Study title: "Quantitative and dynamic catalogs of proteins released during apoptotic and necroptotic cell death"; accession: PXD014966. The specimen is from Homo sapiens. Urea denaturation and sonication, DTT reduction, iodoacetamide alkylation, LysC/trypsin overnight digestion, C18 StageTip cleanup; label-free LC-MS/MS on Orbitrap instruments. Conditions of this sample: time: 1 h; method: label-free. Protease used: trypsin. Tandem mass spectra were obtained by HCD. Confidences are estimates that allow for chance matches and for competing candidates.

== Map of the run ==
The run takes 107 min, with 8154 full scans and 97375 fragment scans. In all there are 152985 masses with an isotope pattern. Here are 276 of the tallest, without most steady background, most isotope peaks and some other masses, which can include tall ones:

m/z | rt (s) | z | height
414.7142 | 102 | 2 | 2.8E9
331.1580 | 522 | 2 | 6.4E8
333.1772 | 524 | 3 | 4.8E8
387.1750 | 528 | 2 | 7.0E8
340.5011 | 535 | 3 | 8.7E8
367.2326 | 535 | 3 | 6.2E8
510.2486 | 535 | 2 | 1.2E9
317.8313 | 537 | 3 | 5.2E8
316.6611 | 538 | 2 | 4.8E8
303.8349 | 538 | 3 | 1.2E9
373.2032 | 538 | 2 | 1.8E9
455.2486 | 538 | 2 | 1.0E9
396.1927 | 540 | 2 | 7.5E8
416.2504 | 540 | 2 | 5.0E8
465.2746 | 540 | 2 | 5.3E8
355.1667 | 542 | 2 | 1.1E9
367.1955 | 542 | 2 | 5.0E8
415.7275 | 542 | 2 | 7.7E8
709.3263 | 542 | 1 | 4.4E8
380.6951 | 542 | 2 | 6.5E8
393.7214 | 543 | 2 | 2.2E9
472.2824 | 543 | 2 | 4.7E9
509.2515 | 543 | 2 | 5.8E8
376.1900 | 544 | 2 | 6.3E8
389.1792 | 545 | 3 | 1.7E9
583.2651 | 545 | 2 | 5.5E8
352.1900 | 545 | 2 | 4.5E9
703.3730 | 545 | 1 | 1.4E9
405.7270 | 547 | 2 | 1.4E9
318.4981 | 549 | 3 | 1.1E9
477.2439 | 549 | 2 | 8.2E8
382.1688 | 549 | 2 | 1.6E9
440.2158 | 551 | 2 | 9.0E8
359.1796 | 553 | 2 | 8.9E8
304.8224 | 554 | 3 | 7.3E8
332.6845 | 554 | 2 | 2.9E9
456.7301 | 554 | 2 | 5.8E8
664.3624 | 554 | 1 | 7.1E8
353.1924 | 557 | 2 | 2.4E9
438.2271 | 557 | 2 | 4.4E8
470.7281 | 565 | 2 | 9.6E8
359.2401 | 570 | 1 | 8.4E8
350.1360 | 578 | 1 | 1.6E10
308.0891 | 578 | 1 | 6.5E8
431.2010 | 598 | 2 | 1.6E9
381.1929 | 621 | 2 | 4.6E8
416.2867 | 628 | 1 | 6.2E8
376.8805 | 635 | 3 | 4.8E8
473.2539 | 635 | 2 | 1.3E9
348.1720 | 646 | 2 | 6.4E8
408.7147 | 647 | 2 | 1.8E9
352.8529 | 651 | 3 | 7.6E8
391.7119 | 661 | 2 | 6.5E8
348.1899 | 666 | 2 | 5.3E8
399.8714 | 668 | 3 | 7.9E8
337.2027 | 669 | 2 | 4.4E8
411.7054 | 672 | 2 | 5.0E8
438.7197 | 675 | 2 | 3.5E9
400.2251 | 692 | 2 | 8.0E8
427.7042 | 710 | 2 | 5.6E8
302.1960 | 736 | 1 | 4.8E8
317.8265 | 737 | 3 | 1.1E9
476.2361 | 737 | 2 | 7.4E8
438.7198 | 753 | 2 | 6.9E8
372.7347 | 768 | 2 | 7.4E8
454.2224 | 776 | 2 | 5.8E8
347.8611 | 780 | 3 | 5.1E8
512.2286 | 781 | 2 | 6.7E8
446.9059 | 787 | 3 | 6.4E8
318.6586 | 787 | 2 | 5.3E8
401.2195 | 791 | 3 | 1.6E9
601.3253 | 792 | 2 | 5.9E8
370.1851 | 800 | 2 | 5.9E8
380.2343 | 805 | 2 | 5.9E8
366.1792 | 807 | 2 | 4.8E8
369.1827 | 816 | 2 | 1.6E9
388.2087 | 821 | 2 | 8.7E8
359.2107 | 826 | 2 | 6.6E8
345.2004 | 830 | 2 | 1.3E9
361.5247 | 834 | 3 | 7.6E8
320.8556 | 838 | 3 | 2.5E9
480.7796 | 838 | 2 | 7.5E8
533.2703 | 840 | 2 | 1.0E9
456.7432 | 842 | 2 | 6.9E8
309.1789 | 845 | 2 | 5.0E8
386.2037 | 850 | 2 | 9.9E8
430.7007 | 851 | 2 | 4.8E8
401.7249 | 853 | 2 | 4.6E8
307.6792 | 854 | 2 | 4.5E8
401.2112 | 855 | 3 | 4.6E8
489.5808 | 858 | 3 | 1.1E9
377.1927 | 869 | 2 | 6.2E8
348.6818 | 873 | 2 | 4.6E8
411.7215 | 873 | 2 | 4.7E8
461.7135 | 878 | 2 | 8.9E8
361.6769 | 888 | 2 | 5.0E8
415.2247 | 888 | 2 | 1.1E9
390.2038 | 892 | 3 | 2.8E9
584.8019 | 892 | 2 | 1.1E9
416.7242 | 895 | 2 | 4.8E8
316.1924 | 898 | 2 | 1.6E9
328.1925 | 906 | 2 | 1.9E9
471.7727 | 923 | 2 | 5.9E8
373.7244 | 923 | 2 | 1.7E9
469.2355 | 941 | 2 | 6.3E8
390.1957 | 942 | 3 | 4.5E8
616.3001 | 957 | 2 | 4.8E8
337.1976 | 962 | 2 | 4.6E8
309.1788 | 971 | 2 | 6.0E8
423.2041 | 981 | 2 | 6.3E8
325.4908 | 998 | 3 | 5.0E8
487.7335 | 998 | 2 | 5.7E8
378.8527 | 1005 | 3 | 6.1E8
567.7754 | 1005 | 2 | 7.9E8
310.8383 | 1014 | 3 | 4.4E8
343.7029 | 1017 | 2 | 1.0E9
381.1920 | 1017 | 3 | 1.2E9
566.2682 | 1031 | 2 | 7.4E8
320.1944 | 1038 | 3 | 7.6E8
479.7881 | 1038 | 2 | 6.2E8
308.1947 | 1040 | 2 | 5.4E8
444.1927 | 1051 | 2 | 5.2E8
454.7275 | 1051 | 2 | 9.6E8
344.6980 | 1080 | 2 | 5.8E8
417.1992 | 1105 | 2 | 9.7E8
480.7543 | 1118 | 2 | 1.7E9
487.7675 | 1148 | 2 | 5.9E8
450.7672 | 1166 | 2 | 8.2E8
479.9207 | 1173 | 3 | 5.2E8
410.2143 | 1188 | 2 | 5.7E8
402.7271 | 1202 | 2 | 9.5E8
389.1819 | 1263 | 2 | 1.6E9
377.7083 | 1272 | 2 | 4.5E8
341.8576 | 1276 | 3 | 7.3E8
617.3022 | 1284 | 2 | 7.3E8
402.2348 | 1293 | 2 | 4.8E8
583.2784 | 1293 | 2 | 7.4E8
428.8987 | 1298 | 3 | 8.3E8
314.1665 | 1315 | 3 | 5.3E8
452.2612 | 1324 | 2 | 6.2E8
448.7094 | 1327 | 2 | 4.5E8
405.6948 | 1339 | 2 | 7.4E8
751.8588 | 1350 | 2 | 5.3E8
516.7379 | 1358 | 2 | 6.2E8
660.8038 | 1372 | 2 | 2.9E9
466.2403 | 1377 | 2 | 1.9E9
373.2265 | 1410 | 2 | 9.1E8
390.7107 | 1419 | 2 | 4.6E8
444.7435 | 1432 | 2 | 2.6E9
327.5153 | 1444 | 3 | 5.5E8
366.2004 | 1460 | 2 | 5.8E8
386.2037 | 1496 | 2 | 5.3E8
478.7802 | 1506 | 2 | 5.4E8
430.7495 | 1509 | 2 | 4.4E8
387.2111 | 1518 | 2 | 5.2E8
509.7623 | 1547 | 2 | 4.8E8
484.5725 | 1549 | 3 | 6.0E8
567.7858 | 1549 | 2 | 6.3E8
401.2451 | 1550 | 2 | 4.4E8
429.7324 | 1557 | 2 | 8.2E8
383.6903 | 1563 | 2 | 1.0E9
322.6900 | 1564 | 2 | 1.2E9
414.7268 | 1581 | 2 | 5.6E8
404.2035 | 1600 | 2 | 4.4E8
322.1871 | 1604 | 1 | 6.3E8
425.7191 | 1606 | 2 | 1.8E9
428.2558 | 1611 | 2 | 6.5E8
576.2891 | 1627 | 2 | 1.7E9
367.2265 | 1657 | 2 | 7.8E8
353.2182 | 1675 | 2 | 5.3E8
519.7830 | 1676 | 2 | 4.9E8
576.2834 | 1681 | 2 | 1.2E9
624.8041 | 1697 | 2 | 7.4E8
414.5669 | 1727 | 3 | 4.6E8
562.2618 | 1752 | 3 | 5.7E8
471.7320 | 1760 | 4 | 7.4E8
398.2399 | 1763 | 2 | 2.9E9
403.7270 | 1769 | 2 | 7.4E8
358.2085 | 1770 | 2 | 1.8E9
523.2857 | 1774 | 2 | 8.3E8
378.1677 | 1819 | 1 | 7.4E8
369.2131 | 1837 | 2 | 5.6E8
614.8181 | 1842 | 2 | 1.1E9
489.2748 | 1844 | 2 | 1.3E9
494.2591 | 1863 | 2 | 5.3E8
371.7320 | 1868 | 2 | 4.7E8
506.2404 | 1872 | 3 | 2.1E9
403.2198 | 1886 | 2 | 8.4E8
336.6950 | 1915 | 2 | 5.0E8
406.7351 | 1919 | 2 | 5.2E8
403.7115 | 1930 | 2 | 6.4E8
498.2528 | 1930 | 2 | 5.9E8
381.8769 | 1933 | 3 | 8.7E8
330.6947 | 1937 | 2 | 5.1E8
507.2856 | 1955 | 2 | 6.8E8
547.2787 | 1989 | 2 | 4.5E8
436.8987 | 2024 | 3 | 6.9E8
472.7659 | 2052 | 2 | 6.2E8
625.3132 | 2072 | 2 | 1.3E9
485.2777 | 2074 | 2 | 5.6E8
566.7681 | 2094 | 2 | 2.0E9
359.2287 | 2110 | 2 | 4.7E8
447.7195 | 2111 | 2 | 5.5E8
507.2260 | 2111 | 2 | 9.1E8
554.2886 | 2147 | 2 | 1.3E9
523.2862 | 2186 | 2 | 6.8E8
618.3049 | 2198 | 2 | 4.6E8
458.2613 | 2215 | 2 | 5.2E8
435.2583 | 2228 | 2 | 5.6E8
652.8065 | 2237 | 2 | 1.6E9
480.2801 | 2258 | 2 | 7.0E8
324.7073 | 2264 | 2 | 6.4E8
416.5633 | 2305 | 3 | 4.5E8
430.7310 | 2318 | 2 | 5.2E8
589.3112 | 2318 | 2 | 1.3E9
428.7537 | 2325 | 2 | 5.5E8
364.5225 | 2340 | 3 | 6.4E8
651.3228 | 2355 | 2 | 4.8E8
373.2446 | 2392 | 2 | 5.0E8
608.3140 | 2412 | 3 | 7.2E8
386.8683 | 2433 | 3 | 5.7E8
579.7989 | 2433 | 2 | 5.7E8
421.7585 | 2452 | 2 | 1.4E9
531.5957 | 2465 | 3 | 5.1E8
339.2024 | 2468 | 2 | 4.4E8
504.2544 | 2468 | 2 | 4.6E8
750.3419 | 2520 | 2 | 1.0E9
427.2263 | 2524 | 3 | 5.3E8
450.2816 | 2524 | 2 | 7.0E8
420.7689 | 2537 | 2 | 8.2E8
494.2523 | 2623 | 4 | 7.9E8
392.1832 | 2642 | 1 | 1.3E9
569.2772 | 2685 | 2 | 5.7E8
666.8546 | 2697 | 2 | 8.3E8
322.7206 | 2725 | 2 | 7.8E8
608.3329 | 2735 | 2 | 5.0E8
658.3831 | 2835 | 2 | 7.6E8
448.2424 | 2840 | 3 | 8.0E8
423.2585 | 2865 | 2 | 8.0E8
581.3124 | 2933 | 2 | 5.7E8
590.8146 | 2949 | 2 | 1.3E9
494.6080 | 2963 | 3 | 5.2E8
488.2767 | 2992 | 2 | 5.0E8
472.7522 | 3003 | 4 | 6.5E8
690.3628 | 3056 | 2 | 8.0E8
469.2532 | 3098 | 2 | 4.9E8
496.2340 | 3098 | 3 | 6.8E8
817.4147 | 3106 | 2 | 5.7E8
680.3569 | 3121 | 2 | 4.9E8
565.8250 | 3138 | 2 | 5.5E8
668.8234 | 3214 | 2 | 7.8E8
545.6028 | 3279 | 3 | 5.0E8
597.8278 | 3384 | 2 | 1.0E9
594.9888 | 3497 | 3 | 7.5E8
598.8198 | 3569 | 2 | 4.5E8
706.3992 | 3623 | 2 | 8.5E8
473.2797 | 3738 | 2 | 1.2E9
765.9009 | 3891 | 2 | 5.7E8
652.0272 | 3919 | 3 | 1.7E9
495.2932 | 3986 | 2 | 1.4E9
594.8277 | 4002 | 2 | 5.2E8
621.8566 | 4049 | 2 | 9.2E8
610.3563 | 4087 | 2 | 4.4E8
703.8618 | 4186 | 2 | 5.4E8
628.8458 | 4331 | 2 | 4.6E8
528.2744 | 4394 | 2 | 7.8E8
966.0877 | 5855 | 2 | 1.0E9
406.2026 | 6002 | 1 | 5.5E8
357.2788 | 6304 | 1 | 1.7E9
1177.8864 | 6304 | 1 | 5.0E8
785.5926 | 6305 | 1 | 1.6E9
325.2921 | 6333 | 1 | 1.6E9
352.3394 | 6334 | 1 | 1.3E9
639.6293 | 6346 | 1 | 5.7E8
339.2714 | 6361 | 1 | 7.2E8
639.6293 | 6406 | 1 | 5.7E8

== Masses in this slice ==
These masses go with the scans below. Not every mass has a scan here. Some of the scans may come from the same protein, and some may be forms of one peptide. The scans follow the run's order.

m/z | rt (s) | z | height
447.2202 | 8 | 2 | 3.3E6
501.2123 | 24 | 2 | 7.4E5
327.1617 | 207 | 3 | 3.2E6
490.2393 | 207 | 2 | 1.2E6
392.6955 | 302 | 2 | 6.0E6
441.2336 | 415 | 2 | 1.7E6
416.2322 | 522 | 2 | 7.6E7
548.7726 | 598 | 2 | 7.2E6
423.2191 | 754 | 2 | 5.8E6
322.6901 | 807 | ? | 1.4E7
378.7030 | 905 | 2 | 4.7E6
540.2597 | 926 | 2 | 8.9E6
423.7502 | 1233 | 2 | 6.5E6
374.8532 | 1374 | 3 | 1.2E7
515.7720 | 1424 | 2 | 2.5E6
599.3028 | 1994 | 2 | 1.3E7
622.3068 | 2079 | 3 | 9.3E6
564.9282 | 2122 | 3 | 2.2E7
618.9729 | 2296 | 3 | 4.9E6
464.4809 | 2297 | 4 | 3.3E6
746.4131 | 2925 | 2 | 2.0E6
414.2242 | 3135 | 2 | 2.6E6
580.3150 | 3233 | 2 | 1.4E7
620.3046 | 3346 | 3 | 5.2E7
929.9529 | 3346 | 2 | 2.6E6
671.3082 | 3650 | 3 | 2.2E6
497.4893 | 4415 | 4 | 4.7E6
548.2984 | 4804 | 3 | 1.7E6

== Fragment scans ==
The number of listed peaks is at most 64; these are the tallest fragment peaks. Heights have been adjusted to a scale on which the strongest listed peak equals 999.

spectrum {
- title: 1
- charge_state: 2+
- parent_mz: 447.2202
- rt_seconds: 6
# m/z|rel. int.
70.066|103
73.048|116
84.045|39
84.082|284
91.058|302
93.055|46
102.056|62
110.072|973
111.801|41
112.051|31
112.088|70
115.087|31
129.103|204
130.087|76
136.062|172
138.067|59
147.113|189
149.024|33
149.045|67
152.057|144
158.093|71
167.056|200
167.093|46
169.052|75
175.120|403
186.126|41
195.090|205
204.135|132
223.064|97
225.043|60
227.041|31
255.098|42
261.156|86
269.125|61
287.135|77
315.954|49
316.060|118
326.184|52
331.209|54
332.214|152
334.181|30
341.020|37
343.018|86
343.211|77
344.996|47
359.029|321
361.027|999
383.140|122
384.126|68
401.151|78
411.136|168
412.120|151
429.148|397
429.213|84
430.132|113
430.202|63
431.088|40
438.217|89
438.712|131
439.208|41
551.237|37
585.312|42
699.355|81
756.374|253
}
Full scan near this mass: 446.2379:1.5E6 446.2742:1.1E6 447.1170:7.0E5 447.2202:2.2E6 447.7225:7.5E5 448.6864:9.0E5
Fragment matches: 110.07 -> Imm-H, 175.12 -> y(1), 756.37 -> y(7), 195.09 -> b(2), 438.71 -> precursor-NH3++, 70.07 -> Imm-P, 438.22 -> precursor-H2O++, 699.36 -> y(6), 343.21 -> y(3), 158.09 -> y(1)-NH3, 112.09 -> Imm-R-NH3, 326.18 -> y(3)-NH3, 167.09 -> a(2), 585.31 -> y(5), 84.05 -> Imm-Q-NH3, 551.24 -> b(5)
Best candidate: HGNNQPAR
Probability correct: 0.99
Protein: Abl interactor 1 (ABI1, Q8IZP0)

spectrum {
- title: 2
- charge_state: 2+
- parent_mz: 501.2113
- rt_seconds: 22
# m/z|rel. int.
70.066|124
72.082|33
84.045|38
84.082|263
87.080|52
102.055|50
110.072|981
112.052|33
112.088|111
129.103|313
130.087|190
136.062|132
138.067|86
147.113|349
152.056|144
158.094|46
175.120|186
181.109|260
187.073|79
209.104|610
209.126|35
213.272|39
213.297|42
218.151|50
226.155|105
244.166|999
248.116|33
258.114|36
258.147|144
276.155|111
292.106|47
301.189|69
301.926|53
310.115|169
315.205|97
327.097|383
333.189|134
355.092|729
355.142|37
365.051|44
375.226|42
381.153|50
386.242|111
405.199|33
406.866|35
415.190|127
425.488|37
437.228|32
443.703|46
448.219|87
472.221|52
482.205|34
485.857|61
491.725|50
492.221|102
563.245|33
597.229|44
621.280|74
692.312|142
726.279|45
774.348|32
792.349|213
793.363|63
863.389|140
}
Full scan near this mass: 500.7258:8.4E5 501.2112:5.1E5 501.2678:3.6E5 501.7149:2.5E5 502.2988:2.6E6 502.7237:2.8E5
Fragment matches: 110.07 -> Imm-H, 147.11 -> y(1), 129.10 -> y(1)-H2O, 84.08 -> Imm-K-NH3, 130.09 -> y(1)-NH3, 310.12 -> b(3), 258.15 -> y(2)-H2O, 692.31 -> y(6), 415.19 -> y(7)++, 276.16 -> y(2), 621.28 -> y(5), 102.06 -> Imm-E, 381.15 -> b(4), 292.11 -> b(3)-H2O, 443.70 -> y(8)++, 726.28 -> b(7), 597.23 -> b(6), 84.05 -> Imm-E-H2O, 482.21 -> b(5), 405.20 -> y(3)
Best candidate: DGHATDEEK
Probability correct: 0.99
Protein: Transforming acidic coiled-coil-containing protein 1 (TACC1, O75410)
Probable co-eluting peptide: HATQDDASR/2 at m/z 500.73, with 175.12 -> y(1), 209.10 -> b(2), 333.19 -> y(3), 448.22 -> y(4), 563.25 -> y(5), 792.35 -> y(7), 863.39 -> y(8)

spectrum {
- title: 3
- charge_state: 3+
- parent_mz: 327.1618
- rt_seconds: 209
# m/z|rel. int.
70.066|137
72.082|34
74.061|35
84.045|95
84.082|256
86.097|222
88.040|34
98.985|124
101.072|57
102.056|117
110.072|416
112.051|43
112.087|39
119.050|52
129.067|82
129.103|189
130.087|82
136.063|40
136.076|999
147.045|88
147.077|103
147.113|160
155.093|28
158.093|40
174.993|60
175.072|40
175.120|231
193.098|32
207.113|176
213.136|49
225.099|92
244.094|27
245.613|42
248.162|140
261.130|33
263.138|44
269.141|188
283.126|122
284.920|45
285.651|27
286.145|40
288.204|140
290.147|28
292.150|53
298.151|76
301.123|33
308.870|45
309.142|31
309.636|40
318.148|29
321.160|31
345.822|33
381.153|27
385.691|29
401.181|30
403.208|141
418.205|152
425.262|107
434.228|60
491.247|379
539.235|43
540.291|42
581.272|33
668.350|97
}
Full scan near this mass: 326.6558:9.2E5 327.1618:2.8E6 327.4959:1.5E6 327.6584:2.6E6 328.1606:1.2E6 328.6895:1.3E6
Fragment matches: 110.07 -> Imm-H, 175.12 -> y(1), 86.10 -> Imm-L/I, 269.14 -> y(6)+++, 403.21 -> y(6)++, 288.20 -> y(2), 425.26 -> y(3), 147.08 -> a(2), 668.35 -> y(5), 84.05 -> Imm-Q-NH3, 298.15 -> y(7)+++, 101.07 -> Imm-Q, 213.14 -> y(3)++, 540.29 -> y(4), 175.07 -> b(2), 158.09 -> y(1)-NH3, 112.09 -> Imm-R-NH3, 88.04 -> Imm-D, 321.16 -> precursor-H2O+++, 381.15 -> internal HQD
Best candidate: SSHQDHLR
Probability correct: 0.99
Protein: Protein PAT1 homolog 1 (PATL1, Q86TB9)

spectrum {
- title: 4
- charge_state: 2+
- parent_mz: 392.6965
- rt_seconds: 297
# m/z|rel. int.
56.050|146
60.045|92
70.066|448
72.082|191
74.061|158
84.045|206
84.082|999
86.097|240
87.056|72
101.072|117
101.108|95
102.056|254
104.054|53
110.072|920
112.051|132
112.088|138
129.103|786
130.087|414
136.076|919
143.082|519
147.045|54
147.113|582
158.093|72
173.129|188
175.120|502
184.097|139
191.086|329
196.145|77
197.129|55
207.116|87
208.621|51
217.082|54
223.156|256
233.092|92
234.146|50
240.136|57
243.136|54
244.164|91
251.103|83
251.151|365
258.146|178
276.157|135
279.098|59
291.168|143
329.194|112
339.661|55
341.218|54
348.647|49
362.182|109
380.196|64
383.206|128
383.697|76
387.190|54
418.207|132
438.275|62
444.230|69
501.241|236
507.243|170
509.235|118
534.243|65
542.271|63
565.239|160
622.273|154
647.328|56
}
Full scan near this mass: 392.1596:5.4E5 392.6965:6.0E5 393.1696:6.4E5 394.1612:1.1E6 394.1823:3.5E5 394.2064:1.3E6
Fragment matches: 84.08 -> Imm-K-NH3, 129.10 -> y(1)-H2O, 147.11 -> y(1), 70.07 -> Imm-P, 130.09 -> y(1)-NH3, 102.06 -> Imm-E, 84.05 -> Imm-E-H2O, 258.15 -> y(2)-H2O, 276.16 -> y(2), 509.24 -> b(6), 362.18 -> b(5)-H2O, 101.11 -> Imm-K, 383.70 -> precursor-H2O++, 380.20 -> b(5), 387.19 -> y(3)-H2O
Best candidate: GPAPGEEK
Probability correct: 0.90
Protein: Zinc finger protein 263 (ZNF263, O14978)

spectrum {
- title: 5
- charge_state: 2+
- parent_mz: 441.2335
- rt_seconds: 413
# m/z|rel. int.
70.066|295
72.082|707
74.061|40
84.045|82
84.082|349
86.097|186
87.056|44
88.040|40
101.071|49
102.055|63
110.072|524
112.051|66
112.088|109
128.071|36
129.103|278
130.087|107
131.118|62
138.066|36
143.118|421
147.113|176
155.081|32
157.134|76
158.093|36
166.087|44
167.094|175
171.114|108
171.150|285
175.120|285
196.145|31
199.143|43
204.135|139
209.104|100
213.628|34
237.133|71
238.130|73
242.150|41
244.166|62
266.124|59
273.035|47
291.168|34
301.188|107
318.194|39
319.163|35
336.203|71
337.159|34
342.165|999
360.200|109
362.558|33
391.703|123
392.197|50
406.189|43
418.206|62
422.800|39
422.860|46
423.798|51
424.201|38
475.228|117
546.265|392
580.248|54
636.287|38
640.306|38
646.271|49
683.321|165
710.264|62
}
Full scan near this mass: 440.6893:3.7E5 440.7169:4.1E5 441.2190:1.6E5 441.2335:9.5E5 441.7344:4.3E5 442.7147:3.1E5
Fragment matches: 342.17 -> y(6)++, 72.08 -> Imm-V, 110.07 -> Imm-H, 546.27 -> y(5), 175.12 -> y(1), 171.15 -> a(2), 683.32 -> y(6), 391.70 -> y(7)++, 475.23 -> y(4), 360.20 -> y(3), 112.09 -> Imm-R-NH3, 209.10 -> internal HA, 237.13 -> internal VH, 336.20 -> b(3), 87.06 -> Imm-N, 199.14 -> b(2), 88.04 -> Imm-D, 318.19 -> b(3)-H2O, 158.09 -> y(1)-NH3
Best candidate: VVHADNAR
Probability correct: 0.99
Protein: Pre-mRNA-splicing factor ATP-dependent RNA helicase DHX16 (DHX16, O60231)

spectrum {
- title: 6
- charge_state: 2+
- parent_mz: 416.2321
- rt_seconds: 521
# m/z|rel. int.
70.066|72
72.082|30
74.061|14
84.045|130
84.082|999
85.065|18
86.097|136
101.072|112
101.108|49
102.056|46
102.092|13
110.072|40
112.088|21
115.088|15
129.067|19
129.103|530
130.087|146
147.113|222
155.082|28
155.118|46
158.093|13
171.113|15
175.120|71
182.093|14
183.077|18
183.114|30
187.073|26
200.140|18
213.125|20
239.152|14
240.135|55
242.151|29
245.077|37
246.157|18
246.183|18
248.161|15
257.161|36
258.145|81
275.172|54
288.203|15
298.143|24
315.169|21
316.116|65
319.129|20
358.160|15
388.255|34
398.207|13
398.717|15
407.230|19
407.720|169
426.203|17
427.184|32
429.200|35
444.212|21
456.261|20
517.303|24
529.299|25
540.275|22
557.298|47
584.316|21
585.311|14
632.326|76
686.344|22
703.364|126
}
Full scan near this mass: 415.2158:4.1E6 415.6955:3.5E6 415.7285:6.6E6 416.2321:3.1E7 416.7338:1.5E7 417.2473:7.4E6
Fragment matches: 84.08 -> Imm-K-NH3, 129.10 -> y(1)-H2O, 147.11 -> y(1), 407.72 -> precursor-NH3++, 130.09 -> y(1)-NH3, 86.10 -> Imm-L/I, 84.05 -> Imm-E-H2O, 703.36 -> y(6), 101.07 -> Imm-Q, 258.15 -> y(2)-NH3, 632.33 -> y(5), 316.12 -> internal ADE, 275.17 -> y(2), 101.11 -> a(1), 557.30 -> b(5), 102.06 -> Imm-E, 257.16 -> y(2)-H2O, 429.20 -> internal ADEL, 388.26 -> y(3), 427.18 -> b(4)-NH3, 183.11 -> b(2)-NH3, 529.30 -> a(5), 517.30 -> y(4), 298.14 -> b(3)-NH3, 540.28 -> b(5)-NH3, 686.34 -> y(6)-NH3, 444.21 -> b(4), 315.17 -> b(3), 407.23 -> precursor-H2O++, 200.14 -> b(2), 426.20 -> b(4)-H2O, 358.16 -> internal DEL
Best candidate: KADELQK
Probability correct: 0.99
Protein: Nucleobindin-2 (NUCB2, P80303)

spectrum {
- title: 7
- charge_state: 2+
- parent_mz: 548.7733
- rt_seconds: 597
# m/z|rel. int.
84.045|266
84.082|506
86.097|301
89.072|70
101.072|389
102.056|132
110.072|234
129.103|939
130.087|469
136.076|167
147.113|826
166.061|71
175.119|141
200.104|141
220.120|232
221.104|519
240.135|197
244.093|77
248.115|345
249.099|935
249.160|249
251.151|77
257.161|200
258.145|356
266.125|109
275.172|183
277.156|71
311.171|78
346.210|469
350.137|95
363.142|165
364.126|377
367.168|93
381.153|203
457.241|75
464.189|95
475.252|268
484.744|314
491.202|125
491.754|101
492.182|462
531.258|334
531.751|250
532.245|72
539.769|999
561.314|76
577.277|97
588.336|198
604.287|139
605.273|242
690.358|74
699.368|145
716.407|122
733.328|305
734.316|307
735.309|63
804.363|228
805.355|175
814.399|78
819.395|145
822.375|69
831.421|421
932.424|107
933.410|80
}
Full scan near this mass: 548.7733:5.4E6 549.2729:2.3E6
Fragment matches: 539.77 -> precursor-H2O++, 129.10 -> y(1)-H2O, 249.10 -> b(2)-NH3, 147.11 -> y(1), 84.08 -> Imm-K-NH3, 346.21 -> y(3), 130.09 -> y(1)-NH3, 492.18 -> b(4)-NH3, 831.42 -> y(7), 101.07 -> a(1), 364.13 -> b(3)-NH3, 258.15 -> y(2)-NH3, 248.12 -> b(2)-H2O, 484.74 -> y(8)++, 734.32 -> b(6)-NH3, 733.33 -> b(6)-H2O, 86.10 -> Imm-L/I, 475.25 -> y(4), 84.05 -> Imm-E-H2O, 605.27 -> b(5)-NH3, 110.07 -> Imm-H, 804.36 -> b(7)-H2O, 381.15 -> b(3), 257.16 -> y(2)-H2O, 588.34 -> y(5), 275.17 -> y(2), 805.36 -> b(7)-NH3, 363.14 -> b(3)-H2O, 699.37 -> y(6)-NH3, 200.10 -> internal AQ, 604.29 -> b(5)-H2O, 102.06 -> Imm-E, 491.20 -> b(4)-H2O, 266.13 -> b(2), 932.42 -> b(8)-H2O, 367.17 -> b(6)-H2O++, 933.41 -> b(8)-NH3, 814.40 -> y(7)-NH3, 244.09 -> internal DQ, 457.24 -> y(4)-H2O, 822.38 -> b(7)
Best candidate: QHDQLEAQK
Probability correct: 0.99
Protein: Nucleobindin-2 (NUCB2, P80303)

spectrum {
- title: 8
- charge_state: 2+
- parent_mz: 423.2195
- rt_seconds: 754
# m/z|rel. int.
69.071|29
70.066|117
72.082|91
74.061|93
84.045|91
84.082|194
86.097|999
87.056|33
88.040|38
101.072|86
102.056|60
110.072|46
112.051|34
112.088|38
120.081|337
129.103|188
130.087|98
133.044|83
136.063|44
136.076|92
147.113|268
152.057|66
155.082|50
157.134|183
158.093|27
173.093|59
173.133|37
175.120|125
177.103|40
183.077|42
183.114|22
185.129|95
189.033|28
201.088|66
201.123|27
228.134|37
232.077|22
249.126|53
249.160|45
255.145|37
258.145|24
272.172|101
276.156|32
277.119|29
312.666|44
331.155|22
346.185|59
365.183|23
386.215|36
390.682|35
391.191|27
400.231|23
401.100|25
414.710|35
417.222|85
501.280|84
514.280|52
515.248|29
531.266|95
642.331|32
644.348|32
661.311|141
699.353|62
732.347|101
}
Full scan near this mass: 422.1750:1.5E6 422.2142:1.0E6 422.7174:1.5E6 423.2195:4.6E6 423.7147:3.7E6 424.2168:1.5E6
Fragment matches: 86.10 -> Imm-L/I, 157.13 -> a(2), 661.31 -> y(5), 175.12 -> y(1), 70.07 -> Imm-P, 732.35 -> y(6), 272.17 -> y(2), 185.13 -> b(2), 74.06 -> Imm-T, 84.05 -> Imm-Q-NH3, 101.07 -> Imm-Q, 501.28 -> y(4), 133.04 -> Imm-C(cam), 112.09 -> Imm-R-NH3, 255.15 -> y(2)-NH3, 414.71 -> precursor-NH3++, 158.09 -> y(1)-NH3, 400.23 -> y(3), 331.16 -> y(5)++
Best candidate: IAC[+57.0215]TQPR
Probability correct: 0.99
Protein: Pre-mRNA-splicing factor ATP-dependent RNA helicase DHX16 (DHX16, O60231)

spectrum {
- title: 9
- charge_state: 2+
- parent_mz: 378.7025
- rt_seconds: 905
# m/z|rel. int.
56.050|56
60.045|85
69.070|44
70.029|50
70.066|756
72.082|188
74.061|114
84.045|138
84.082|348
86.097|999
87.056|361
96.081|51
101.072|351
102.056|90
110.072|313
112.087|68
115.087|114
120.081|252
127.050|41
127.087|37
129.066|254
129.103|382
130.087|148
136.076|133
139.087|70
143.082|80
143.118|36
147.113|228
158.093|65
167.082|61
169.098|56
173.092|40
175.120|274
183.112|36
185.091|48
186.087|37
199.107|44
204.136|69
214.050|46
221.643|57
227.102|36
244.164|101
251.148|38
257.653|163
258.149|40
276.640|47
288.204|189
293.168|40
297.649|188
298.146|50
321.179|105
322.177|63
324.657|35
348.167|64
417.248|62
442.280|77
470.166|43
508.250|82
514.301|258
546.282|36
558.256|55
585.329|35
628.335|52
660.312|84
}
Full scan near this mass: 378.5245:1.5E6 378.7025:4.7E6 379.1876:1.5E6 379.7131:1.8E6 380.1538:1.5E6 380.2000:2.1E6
Fragment matches: 86.10 -> Imm-L/I, 70.07 -> Imm-P, 87.06 -> Imm-N, 101.07 -> a(2), 175.12 -> y(1), 514.30 -> y(4), 129.07 -> b(2), 288.20 -> y(2), 257.65 -> y(4)++, 84.05 -> Imm-E-H2O, 102.06 -> Imm-E, 112.09 -> Imm-R-NH3, 158.09 -> y(1)-NH3, 417.25 -> y(3)
Best candidate: GANPELR
Probability correct: 0.98
Protein: Histone-lysine N-methyltransferase EHMT2 (EHMT2, Q96KQ7)

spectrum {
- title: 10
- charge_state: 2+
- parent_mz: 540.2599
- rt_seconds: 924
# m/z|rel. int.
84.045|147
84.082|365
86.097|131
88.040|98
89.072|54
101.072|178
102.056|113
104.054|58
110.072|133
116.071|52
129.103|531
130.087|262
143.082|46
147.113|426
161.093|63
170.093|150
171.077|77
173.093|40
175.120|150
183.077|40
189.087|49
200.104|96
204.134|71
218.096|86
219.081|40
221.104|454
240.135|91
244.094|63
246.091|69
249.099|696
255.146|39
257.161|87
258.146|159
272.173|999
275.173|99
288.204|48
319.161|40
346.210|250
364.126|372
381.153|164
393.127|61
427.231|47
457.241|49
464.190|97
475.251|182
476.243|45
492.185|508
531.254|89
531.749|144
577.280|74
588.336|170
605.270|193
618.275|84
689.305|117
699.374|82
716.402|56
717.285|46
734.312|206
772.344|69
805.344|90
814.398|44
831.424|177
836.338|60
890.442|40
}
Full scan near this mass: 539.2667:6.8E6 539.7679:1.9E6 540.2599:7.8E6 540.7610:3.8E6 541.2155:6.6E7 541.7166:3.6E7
Against scan 7, the neutral mass is about 17.03 Da lighter. Shared peaks include scan 7's y(1), y(2), y(3), y(4), y(5) and y(7). Moved by the same mass: that scan's b(2) to 249.10, b(3) to 364.13, b(7) to 805.34.
Fragment matches: 249.10 -> b(2), 129.10 -> y(1)-H2O, 492.19 -> b(4), 221.10 -> a(2), 147.11 -> y(1), 364.13 -> b(3), 84.08 -> Imm-K-NH3, 130.09 -> y(1)-NH3, 346.21 -> y(3), 734.31 -> b(6), 605.27 -> b(5), 475.25 -> y(4), 101.07 -> Imm-Q, 831.42 -> y(7), 588.34 -> y(5), 381.15 -> internal HDQ, 258.15 -> y(2)-NH3, 84.05 -> a(1), 531.75 -> precursor-NH3++, 110.07 -> Imm-H, 86.10 -> Imm-L/I, 102.06 -> Imm-E, 275.17 -> y(2), 88.04 -> Imm-D, 464.19 -> a(4), 200.10 -> internal AQ, 805.34 -> b(7), 531.25 -> precursor-H2O++, 257.16 -> y(2)-H2O, 699.37 -> y(6)-NH3, 244.09 -> internal DQ, 716.40 -> y(6), 457.24 -> y(4)-H2O, 717.29 -> b(6)-NH3, 814.40 -> y(7)-NH3
Best candidate: [-17.0265]-QHDQLEAQK
Probability correct: 0.99
Protein: Nucleobindin-2 (NUCB2, P80303)

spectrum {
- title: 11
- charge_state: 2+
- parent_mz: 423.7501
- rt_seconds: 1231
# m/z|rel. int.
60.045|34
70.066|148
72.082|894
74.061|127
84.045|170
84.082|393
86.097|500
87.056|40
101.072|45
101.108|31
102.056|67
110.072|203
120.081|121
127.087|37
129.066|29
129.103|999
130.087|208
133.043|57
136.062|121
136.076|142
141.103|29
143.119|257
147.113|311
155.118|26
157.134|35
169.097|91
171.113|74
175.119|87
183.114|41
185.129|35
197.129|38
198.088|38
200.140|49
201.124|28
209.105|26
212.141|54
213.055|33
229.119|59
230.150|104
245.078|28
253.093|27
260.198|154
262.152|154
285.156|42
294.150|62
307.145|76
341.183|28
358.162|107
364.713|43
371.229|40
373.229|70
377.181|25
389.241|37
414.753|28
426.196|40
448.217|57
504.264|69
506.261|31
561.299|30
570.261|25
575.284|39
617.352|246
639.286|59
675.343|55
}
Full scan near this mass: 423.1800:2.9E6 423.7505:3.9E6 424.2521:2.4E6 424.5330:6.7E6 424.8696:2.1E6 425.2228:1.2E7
Fragment matches: 129.10 -> y(1)-H2O, 86.10 -> Imm-L/I, 84.08 -> Imm-K-NH3, 147.11 -> y(1), 617.35 -> y(5), 130.09 -> y(1)-NH3, 84.05 -> Imm-E-H2O, 260.20 -> y(2), 74.06 -> a(1), 358.16 -> internal LDE, 230.15 -> b(2), 373.23 -> y(6)++, 504.26 -> y(4), 102.06 -> Imm-E, 212.14 -> b(2)-H2O, 364.71 -> y(6)-NH3++, 371.23 -> y(3)-H2O, 389.24 -> y(3), 101.11 -> Imm-K
Best candidate: TKLDELK
Probability correct: 0.99
Protein: Nucleobindin-2 (NUCB2, P80303) (or a close relative)

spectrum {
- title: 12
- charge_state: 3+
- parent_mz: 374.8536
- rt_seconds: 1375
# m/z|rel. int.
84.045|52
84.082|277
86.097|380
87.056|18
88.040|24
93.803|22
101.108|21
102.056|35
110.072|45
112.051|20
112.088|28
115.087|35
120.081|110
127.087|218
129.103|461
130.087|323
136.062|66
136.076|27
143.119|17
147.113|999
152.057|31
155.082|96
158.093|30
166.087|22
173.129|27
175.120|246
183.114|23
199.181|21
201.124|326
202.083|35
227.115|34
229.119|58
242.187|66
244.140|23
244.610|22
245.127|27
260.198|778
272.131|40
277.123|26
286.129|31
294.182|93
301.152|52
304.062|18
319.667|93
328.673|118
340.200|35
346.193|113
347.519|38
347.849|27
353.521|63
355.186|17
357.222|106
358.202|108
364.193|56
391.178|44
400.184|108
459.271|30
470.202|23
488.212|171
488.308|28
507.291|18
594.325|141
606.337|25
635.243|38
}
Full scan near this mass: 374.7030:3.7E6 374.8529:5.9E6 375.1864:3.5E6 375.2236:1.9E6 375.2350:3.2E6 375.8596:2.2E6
Fragment matches: 147.11 -> y(1), 260.20 -> y(2), 129.10 -> y(1)-H2O, 86.10 -> Imm-L/I, 201.12 -> internal ID-CO, 130.09 -> y(1)-NH3, 84.08 -> Imm-K-NH3, 488.21 -> b(4), 358.20 -> y(3)-NH3, 242.19 -> y(2)-H2O, 353.52 -> precursor-CH4SO+++, 229.12 -> internal ID, 84.05 -> Imm-E-H2O, 635.24 -> b(5), 102.06 -> Imm-E, 227.12 -> b(2)-NH3, 488.31 -> y(4), 112.09 -> Imm-R-NH3, 88.04 -> Imm-D, 244.14 -> b(2), 470.20 -> b(4)-H2O, 244.61 -> b(4)++, 101.11 -> Imm-K
Best candidate: SREDM[+15.9949]IDIK
Probability correct: 0.99
Protein: Ras-related protein Rab-6A (RAB6A, P20340)

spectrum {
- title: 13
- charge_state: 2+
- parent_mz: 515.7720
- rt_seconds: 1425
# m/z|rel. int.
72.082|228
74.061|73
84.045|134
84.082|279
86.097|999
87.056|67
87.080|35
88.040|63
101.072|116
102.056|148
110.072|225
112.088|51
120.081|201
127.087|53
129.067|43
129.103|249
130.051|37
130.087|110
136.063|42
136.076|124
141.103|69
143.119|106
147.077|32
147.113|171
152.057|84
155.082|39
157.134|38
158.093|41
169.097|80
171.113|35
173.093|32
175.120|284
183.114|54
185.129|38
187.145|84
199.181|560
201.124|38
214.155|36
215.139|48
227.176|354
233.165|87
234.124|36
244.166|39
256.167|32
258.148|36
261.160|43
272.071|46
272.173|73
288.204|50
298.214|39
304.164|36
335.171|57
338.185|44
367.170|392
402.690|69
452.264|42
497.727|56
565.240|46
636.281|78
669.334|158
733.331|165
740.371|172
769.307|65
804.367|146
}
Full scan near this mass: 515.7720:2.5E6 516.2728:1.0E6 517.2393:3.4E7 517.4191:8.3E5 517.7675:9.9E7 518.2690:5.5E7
Fragment matches: 86.10 -> Imm-L/I, 199.18 -> a(2), 367.17 -> y(6)++, 227.18 -> b(2), 175.12 -> y(1), 740.37 -> y(7)-CH4SO, 733.33 -> y(6), 669.33 -> y(6)-CH4SO, 102.06 -> Imm-E, 804.37 -> y(7), 84.05 -> Imm-E-H2O, 169.10 -> internal AP, 636.28 -> y(5), 141.10 -> internal AP-CO, 402.69 -> y(7)++, 87.06 -> Imm-N, 335.17 -> y(6)-CH4SO++, 112.09 -> Imm-R-NH3, 565.24 -> y(4), 158.09 -> y(1)-NH3, 298.21 -> b(3), 185.13 -> internal IA, 157.13 -> internal IA-CO, 304.16 -> y(2)
Best candidate: IIAPANM[+15.9949]ER
Probability correct: 0.99
Protein: Abl interactor 1 (ABI1, Q8IZP0)

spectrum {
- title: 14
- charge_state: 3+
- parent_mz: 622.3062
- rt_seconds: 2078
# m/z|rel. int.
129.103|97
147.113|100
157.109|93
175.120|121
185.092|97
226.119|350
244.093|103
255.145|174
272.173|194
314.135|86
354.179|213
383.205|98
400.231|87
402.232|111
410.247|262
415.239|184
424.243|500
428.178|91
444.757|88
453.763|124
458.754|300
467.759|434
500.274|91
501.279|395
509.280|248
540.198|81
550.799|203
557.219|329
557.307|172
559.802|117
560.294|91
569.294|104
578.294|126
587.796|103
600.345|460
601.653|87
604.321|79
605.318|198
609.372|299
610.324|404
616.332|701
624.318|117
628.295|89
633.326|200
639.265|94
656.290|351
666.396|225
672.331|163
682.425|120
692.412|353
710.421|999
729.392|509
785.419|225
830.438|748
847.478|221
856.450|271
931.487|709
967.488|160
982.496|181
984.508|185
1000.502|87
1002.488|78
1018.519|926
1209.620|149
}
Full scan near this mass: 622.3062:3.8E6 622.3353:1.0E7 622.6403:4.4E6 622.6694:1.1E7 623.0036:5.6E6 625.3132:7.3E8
Fragment matches: 656.29 -> b(6), 557.22 -> b(5), 856.45 -> y(8), 785.42 -> y(7), 605.32 -> y(11)++, 984.51 -> y(9), 557.31 -> y(5), 672.33 -> y(6), 967.49 -> y(9)-NH3, 1209.62 -> y(11), 147.11 -> y(1), 185.09 -> b(2), 129.10 -> y(1)-H2O, 639.27 -> b(6)-NH3, 428.18 -> b(4), 628.30 -> a(6), 314.14 -> b(3), 540.20 -> b(5)-NH3
Best candidate: PSENEVPQQAIDSHSVK
Probability correct: 0.99
Protein: Transforming acidic coiled-coil-containing protein 1 (TACC1, O75410)

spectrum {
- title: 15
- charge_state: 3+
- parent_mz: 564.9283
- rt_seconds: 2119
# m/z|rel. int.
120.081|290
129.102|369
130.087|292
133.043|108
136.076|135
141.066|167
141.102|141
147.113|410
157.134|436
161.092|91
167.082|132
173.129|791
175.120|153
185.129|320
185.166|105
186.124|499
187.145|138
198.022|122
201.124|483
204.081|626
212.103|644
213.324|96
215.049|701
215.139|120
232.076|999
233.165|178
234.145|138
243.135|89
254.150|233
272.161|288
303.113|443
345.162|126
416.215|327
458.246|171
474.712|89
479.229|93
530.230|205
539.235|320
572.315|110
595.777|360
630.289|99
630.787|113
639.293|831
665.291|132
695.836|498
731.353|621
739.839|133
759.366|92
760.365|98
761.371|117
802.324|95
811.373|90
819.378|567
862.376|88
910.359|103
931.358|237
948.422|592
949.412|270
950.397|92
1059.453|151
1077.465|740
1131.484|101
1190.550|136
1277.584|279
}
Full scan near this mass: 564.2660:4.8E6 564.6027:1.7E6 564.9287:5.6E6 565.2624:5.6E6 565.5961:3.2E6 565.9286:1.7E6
Fragment matches: 232.08 -> b(2), 173.13 -> internal LS-CO, 1077.47 -> y(9), 204.08 -> a(2), 731.35 -> y(13)++, 948.42 -> y(8), 819.38 -> y(7), 695.84 -> y(12)++, 201.12 -> internal LS, 303.11 -> b(3), 157.13 -> internal AL-CO, 147.11 -> y(1), 129.10 -> y(1)-H2O, 595.78 -> y(10)++, 416.22 -> y(4), 185.13 -> internal AL, 539.24 -> y(9)++, 130.09 -> y(1)-NH3, 272.16 -> internal ALS, 254.15 -> internal ALS-H2O, 530.23 -> y(9)-H2O++, 1059.45 -> y(9)-H2O, 1190.55 -> y(10), 345.16 -> internal C[+57.0215]AL, 215.14 -> internal IE-CO, 630.79 -> y(11)-NH3++, 572.32 -> y(5), 133.04 -> Imm-C(cam), 811.37 -> y(14)++, 243.14 -> internal IE, 474.71 -> y(8)++
Best candidate: AC[+57.0215]ALSIEESC[+57.0215]RPGDK
Probability correct: 0.99
Protein: Succinate dehydrogenase [ubiquinone] flavoprotein subunit, mitochondrial (SDHA, P31040)

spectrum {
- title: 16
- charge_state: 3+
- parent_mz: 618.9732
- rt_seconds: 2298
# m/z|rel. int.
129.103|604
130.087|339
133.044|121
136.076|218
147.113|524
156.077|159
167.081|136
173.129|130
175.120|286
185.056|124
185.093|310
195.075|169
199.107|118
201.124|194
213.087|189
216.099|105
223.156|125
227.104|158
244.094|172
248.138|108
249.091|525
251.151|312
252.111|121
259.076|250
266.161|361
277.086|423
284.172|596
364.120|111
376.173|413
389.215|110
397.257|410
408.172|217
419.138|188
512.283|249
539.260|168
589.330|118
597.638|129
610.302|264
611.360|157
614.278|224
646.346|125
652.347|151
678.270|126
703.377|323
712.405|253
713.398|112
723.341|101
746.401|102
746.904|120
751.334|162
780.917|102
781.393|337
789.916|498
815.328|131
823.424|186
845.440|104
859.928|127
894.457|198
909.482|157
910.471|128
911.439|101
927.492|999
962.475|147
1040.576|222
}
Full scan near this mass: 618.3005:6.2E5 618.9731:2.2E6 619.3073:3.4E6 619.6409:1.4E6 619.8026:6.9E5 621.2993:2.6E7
Fragment matches: 927.49 -> y(8), 129.10 -> y(1)-H2O, 284.17 -> y(2), 249.09 -> a(2), 147.11 -> y(1), 789.92 -> y(14)++, 277.09 -> b(2), 397.26 -> y(3), 266.16 -> y(2)-H2O, 130.09 -> y(1)-NH3, 251.15 -> internal HI, 712.41 -> y(6), 259.08 -> b(2)-H2O, 512.28 -> y(4), 614.28 -> b(6)-CH4SO, 1040.58 -> y(9), 408.17 -> b(7)++, 201.12 -> internal SI, 213.09 -> b(2)-CH4SO, 751.33 -> b(7)-CH4SO, 909.48 -> y(8)-H2O, 173.13 -> internal SI-CO, 597.64 -> precursor-CH4SO+++, 910.47 -> y(8)-NH3, 223.16 -> internal HI-CO, 646.35 -> y(11)++, 252.11 -> internal NH, 746.90 -> y(13)++ M+1, 364.12 -> b(3), 216.10 -> internal SQ, 845.44 -> y(15)-H2O++, 780.92 -> y(14)-H2O++, 746.40 -> y(13)++
Best candidate: M[+15.9949]ESSINHISQTVDIHK
Probability correct: 0.99
Protein: Abl interactor 1 (ABI1, Q8IZP0) (or a close relative)

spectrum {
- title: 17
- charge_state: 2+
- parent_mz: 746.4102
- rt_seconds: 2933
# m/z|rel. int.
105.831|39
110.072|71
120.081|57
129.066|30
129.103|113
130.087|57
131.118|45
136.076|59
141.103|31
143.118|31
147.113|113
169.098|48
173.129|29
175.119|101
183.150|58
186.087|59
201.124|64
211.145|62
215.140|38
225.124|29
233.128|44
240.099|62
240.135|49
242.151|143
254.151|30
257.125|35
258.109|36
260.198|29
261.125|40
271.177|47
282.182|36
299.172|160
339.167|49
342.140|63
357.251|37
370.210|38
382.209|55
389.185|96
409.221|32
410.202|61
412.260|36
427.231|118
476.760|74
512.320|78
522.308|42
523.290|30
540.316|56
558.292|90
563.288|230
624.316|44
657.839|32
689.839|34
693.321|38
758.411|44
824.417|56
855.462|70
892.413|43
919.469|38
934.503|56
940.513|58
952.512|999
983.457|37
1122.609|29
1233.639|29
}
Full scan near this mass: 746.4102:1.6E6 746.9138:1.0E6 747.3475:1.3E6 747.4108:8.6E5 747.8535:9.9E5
Fragment matches: 952.51 -> y(10), 299.17 -> internal QGI, 242.15 -> b(2), 427.23 -> b(4), 129.10 -> y(1)-H2O, 147.11 -> y(1), 512.32 -> a(5), 476.76 -> y(10)++, 855.46 -> y(9), 211.15 -> internal IP, 240.10 -> internal AGE-H2O, 410.20 -> b(4)-NH3, 186.09 -> internal QG, 183.15 -> internal IP-CO, 130.09 -> y(1)-NH3, 540.32 -> b(5), 934.50 -> y(10)-H2O, 339.17 -> internal PPSG, 169.10 -> internal PA, 758.41 -> y(8), 522.31 -> b(5)-H2O, 370.21 -> b(3), 258.11 -> internal AGE, 257.13 -> internal QQ, 409.22 -> b(4)-H2O, 141.10 -> internal PA-CO, 129.07 -> internal AG, 523.29 -> b(5)-NH3, 1122.61 -> y(12), 225.12 -> b(2)-NH3, 260.20 -> y(2)
Best candidate: LQQGIPPSGPAGELK
Probability correct: 0.99
Protein: Nucleobindin-2 (NUCB2, P80303)

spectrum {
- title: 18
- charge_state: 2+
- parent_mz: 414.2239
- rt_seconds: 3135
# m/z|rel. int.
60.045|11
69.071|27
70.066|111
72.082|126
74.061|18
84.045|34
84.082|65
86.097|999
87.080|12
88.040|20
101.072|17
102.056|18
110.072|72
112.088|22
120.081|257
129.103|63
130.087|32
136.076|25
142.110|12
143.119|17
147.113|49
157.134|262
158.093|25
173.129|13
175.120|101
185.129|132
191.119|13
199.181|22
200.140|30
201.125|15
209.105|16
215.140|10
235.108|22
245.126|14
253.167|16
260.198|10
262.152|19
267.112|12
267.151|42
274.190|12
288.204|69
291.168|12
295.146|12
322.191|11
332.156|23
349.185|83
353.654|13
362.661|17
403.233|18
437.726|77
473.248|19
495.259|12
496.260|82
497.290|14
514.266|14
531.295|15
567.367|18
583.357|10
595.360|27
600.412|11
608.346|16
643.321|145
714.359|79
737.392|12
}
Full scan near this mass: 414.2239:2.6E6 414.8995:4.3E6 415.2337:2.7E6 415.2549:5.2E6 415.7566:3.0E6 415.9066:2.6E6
Fragment matches: 86.10 -> Imm-L/I, 157.13 -> a(2), 120.08 -> Imm-F, 643.32 -> y(5), 185.13 -> b(2), 175.12 -> y(1), 349.19 -> y(3), 714.36 -> y(6), 267.15 -> internal FF-CO, 158.09 -> y(1)-NH3, 332.16 -> y(3)-NH3, 235.11 -> internal FS, 112.09 -> Imm-R-NH3, 262.15 -> y(2), 245.13 -> y(2)-NH3, 295.15 -> internal FF, 60.05 -> Imm-S
Best candidate: IAFFSSR
Probability correct: 0.99
Protein: Histone-lysine N-methyltransferase EHMT2 (EHMT2, Q96KQ7)

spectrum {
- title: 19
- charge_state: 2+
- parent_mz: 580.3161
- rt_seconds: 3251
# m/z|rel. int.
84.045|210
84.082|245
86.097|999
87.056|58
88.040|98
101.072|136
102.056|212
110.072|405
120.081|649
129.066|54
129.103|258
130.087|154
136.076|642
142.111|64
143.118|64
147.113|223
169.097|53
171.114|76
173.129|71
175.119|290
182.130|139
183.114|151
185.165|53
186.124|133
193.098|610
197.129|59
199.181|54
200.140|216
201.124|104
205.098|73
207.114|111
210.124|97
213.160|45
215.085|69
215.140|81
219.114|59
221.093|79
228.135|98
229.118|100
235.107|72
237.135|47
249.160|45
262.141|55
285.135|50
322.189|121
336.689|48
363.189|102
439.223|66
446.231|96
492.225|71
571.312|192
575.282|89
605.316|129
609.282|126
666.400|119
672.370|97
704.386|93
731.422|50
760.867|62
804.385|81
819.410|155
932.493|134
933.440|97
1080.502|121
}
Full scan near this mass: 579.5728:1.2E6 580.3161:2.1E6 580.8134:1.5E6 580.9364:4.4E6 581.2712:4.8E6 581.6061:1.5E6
Fragment matches: 86.10 -> Imm-L/I, 129.10 -> y(1)-H2O, 84.08 -> Imm-K-NH3, 147.11 -> y(1), 200.14 -> a(2), 102.06 -> Imm-E, 84.05 -> Imm-E-H2O, 571.31 -> precursor-H2O++, 819.41 -> y(7), 130.09 -> y(1)-NH3, 101.07 -> a(1), 932.49 -> y(8), 605.32 -> y(5), 363.19 -> y(3), 228.14 -> b(2), 88.04 -> Imm-D, 210.12 -> b(2)-H2O, 704.39 -> y(6), 492.23 -> y(4), 439.22 -> b(4)-NH3, 262.14 -> y(2)
Best candidate: QVIDVLETDK
Probability correct: 0.99
Protein: Nucleobindin-2 (NUCB2, P80303)

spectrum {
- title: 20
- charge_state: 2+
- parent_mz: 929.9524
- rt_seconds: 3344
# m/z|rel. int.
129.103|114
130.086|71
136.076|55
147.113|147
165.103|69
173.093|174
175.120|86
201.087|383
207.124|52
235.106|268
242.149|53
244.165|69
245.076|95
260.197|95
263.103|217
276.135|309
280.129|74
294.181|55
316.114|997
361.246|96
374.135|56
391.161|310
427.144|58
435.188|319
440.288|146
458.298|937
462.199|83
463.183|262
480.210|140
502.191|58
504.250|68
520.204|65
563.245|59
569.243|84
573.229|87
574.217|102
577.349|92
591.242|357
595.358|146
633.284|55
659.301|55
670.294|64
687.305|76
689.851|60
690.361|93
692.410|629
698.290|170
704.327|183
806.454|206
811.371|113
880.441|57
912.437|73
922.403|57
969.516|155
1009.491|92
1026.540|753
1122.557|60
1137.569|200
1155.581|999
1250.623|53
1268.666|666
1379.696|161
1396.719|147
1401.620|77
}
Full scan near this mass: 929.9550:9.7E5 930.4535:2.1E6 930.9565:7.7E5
Fragment matches: 1155.58 -> y(10), 316.11 -> b(3), 458.30 -> y(4), 1026.54 -> y(9), 1268.67 -> y(11), 692.41 -> y(6), 201.09 -> b(2), 591.24 -> b(5), 435.19 -> a(4), 391.16 -> internal DFQ, 276.14 -> internal FQ, 235.11 -> internal DF-CO, 463.18 -> b(4), 263.10 -> internal DF, 806.45 -> y(7), 1137.57 -> y(10)-H2O, 704.33 -> b(6), 173.09 -> a(2), 1379.70 -> y(12)-NH3, 969.52 -> y(8), 147.11 -> y(1), 1396.72 -> y(12), 440.29 -> y(4)-H2O, 595.36 -> y(5), 129.10 -> y(1)-H2O, 574.22 -> b(5)-NH3, 361.25 -> y(3), 245.08 -> internal ED, 260.20 -> y(2), 577.35 -> y(5)-H2O, 573.23 -> b(5)-H2O, 1401.62 -> b(12), 687.31 -> b(6)-NH3, 130.09 -> y(1)-NH3, 520.20 -> internal EDFQ, 563.25 -> a(5), 136.08 -> Imm-Y, 242.15 -> internal QI
Best candidate: AEDFQIEGYNPHPTIK
Probability correct: 0.99
Protein: Thymidylate synthase (TYMS, P04818)

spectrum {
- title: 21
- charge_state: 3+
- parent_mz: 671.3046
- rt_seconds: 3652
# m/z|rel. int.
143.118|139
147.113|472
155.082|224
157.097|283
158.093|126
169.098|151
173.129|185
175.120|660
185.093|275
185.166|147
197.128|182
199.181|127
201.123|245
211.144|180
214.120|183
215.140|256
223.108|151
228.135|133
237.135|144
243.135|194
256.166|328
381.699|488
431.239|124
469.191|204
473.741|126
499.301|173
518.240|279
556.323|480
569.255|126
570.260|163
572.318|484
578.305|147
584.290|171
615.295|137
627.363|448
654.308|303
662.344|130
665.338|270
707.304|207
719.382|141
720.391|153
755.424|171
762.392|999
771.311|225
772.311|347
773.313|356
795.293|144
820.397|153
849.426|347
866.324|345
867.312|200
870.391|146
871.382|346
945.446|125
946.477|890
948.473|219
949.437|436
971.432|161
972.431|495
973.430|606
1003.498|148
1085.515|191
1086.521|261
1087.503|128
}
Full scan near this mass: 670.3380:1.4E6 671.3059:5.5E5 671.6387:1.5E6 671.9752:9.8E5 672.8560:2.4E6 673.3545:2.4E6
Fragment matches: 762.39 -> y(6), 946.48 -> y(8), 175.12 -> y(1), 381.70 -> y(6)++, 849.43 -> y(7), 866.32 -> b(8), 665.34 -> y(5), 214.12 -> b(2), 578.31 -> y(4), 795.29 -> b(7), 158.09 -> y(1)-NH3, 473.74 -> y(8)++, 431.24 -> y(3)
Best candidate: VNQSALEAVTPSPSFQQR with an iron(III) ion in place of three protons (+52.911 Da) (unlocalised)
Probability correct: 0.90
Protein: DCC-interacting protein 13-alpha (APPL1, Q9UKG1)

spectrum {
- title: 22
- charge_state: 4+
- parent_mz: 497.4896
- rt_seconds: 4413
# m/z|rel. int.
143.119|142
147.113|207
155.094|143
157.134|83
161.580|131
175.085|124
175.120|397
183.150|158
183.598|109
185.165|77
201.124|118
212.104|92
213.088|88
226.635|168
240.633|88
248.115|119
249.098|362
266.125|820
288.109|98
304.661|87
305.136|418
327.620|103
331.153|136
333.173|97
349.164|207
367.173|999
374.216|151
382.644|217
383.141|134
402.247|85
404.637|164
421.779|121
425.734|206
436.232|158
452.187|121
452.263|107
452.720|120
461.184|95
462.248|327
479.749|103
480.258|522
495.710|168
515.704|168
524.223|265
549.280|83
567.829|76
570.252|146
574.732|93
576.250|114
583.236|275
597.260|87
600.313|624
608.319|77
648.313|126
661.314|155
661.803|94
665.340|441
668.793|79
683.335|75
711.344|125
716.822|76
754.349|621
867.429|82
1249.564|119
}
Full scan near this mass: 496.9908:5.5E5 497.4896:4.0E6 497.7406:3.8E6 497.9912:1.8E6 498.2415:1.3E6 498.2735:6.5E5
Fragment matches: 367.17 -> b(3), 266.13 -> b(2), 754.35 -> y(13)++, 480.26 -> b(4), 665.34 -> b(6), 175.12 -> y(1), 249.10 -> b(2)-NH3, 462.25 -> b(4)-H2O, 349.16 -> b(3)-H2O, 374.22 -> y(3), 648.31 -> b(6)-NH3, 175.09 -> b(3)-H2O++, 248.12 -> b(2)-H2O, 452.26 -> a(4), 333.17 -> b(6)++, 661.80 -> y(11)++, 240.63 -> b(4)++, 304.66 -> b(5)++, 608.32 -> b(5)
Best candidate: HQTLQGLAFPLQPEAQR plus an iron(III) ion in place of three protons (+52.911 Da), site not determined
Probability correct: 0.40
Protein: Twinfilin-2 (TWF2, Q6IBS0), if the peptide is right

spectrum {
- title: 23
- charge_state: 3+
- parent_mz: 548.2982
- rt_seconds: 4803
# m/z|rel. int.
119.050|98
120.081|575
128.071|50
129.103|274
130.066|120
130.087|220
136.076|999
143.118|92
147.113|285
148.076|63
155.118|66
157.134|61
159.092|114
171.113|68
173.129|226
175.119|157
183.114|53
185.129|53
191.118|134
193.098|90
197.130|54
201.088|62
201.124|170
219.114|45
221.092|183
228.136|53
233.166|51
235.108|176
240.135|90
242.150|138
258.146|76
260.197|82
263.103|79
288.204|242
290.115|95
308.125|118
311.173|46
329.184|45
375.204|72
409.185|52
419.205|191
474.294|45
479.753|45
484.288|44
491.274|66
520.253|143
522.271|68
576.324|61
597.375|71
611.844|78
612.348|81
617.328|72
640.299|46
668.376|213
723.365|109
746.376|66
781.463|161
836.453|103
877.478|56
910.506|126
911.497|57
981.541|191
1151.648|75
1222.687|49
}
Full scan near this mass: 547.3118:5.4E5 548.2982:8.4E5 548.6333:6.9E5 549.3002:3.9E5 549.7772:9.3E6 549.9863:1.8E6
Fragment matches: 136.08 -> Imm-Y, 147.11 -> y(1), 129.10 -> y(1)-H2O, 130.09 -> y(1)-NH3, 668.38 -> y(6), 981.54 -> y(9), 221.09 -> b(2), 781.46 -> y(7), 242.15 -> internal IAG, 910.51 -> y(8), 308.13 -> b(3), 290.12 -> b(3)-H2O, 240.14 -> internal GSI-H2O, 193.10 -> a(2), 260.20 -> y(2), 612.35 -> y(12)++ M+1, 611.84 -> y(12)++, 258.15 -> internal GSI, 1151.65 -> y(11), 491.27 -> y(9)++, 576.32 -> y(11)++, 409.19 -> internal GHDV, 1222.69 -> y(12), 474.29 -> y(4), 329.18 -> internal GSIA
Best candidate: YGSIAGLAELGHDVIK
Probability correct: 0.99
Protein: Transcription initiation factor TFIID subunit 6 (TAF6, P49848)

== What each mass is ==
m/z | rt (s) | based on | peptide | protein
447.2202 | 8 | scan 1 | HGNNQPAR | ABI1
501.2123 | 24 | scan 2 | DGHATDEEK | TACC1
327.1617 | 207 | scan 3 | SSHQDHLR | PATL1
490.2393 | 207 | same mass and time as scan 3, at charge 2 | SSHQDHLR | PATL1
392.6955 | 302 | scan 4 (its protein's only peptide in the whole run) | GPAPGEEK | ZNF263 (rests on one peptide)
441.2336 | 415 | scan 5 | VVHADNAR | DHX16
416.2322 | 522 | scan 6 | KADELQK | NUCB2
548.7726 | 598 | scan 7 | QHDQLEAQK | NUCB2
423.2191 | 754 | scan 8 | IAC[+57.0215]TQPR | DHX16
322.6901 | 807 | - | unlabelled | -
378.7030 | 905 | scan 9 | GANPELR | EHMT2
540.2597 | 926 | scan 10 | [-17.0265]-QHDQLEAQK | NUCB2
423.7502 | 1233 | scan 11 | TKLDELK | NUCB2 (or a close relative)
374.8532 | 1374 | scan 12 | SREDM[+15.9949]IDIK | RAB6A
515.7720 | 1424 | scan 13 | IIAPANM[+15.9949]ER | ABI1
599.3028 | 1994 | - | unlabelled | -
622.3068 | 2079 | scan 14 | PSENEVPQQAIDSHSVK | TACC1
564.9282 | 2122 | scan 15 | AC[+57.0215]ALSIEESC[+57.0215]RPGDK | SDHA
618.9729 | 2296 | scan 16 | M[+15.9949]ESSINHISQTVDIHK | ABI1 (or a close relative)
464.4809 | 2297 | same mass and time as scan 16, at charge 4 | M[+15.9949]ESSINHISQTVDIHK | ABI1 (or a close relative)
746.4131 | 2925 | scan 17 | LQQGIPPSGPAGELK | NUCB2
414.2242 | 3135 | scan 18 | IAFFSSR | EHMT2
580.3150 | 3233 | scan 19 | QVIDVLETDK | NUCB2
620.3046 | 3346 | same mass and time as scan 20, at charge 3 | AEDFQIEGYNPHPTIK | TYMS
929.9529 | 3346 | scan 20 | AEDFQIEGYNPHPTIK | TYMS
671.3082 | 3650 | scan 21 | VNQSALEAVTPSPSFQQR plus an iron(III) ion in place of three protons (+52.911 Da), site not determined | APPL1
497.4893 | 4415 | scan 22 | HQTLQGLAFPLQPEAQR plus an iron(III) ion in place of three protons (+52.911 Da), site not determined (only a guess) | TWF2, if the peptide is right
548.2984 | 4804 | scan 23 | YGSIAGLAELGHDVIK | TAF6

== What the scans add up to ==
- Scans 1, 13 and 16: 3 peptides of Abl interactor 1 (ABI1, Q8IZP0). These scans cover residues 86-101, 124-132 and 160-167 of its 508 residues. 1 of the peptides could also come from a close relative.
- Scans 2 and 14: 2 peptides of Transforming acidic coiled-coil-containing protein 1 (TACC1, O75410). These scans cover residues 117-133 and 500-508 of its 805 residues.
- Scans 5 and 8: 2 peptides of Pre-mRNA-splicing factor ATP-dependent RNA helicase DHX16 (DHX16, O60231). These scans cover residues 448-454 and 861-868 of its 1041 residues.
- Scans 6, 7, 10, 11, 17 and 19: 5 peptides of Nucleobindin-2 (NUCB2, P80303). These scans cover residues 60-69, 101-107, 364-370, 378-386 and 401-415 of its 420 residues. 1 of the peptides could also come from a close relative.
- Scans 9 and 18: 2 peptides of Histone-lysine N-methyltransferase EHMT2 (EHMT2, Q96KQ7). These scans cover residues 874-880 and 1136-1142 of its 1210 residues.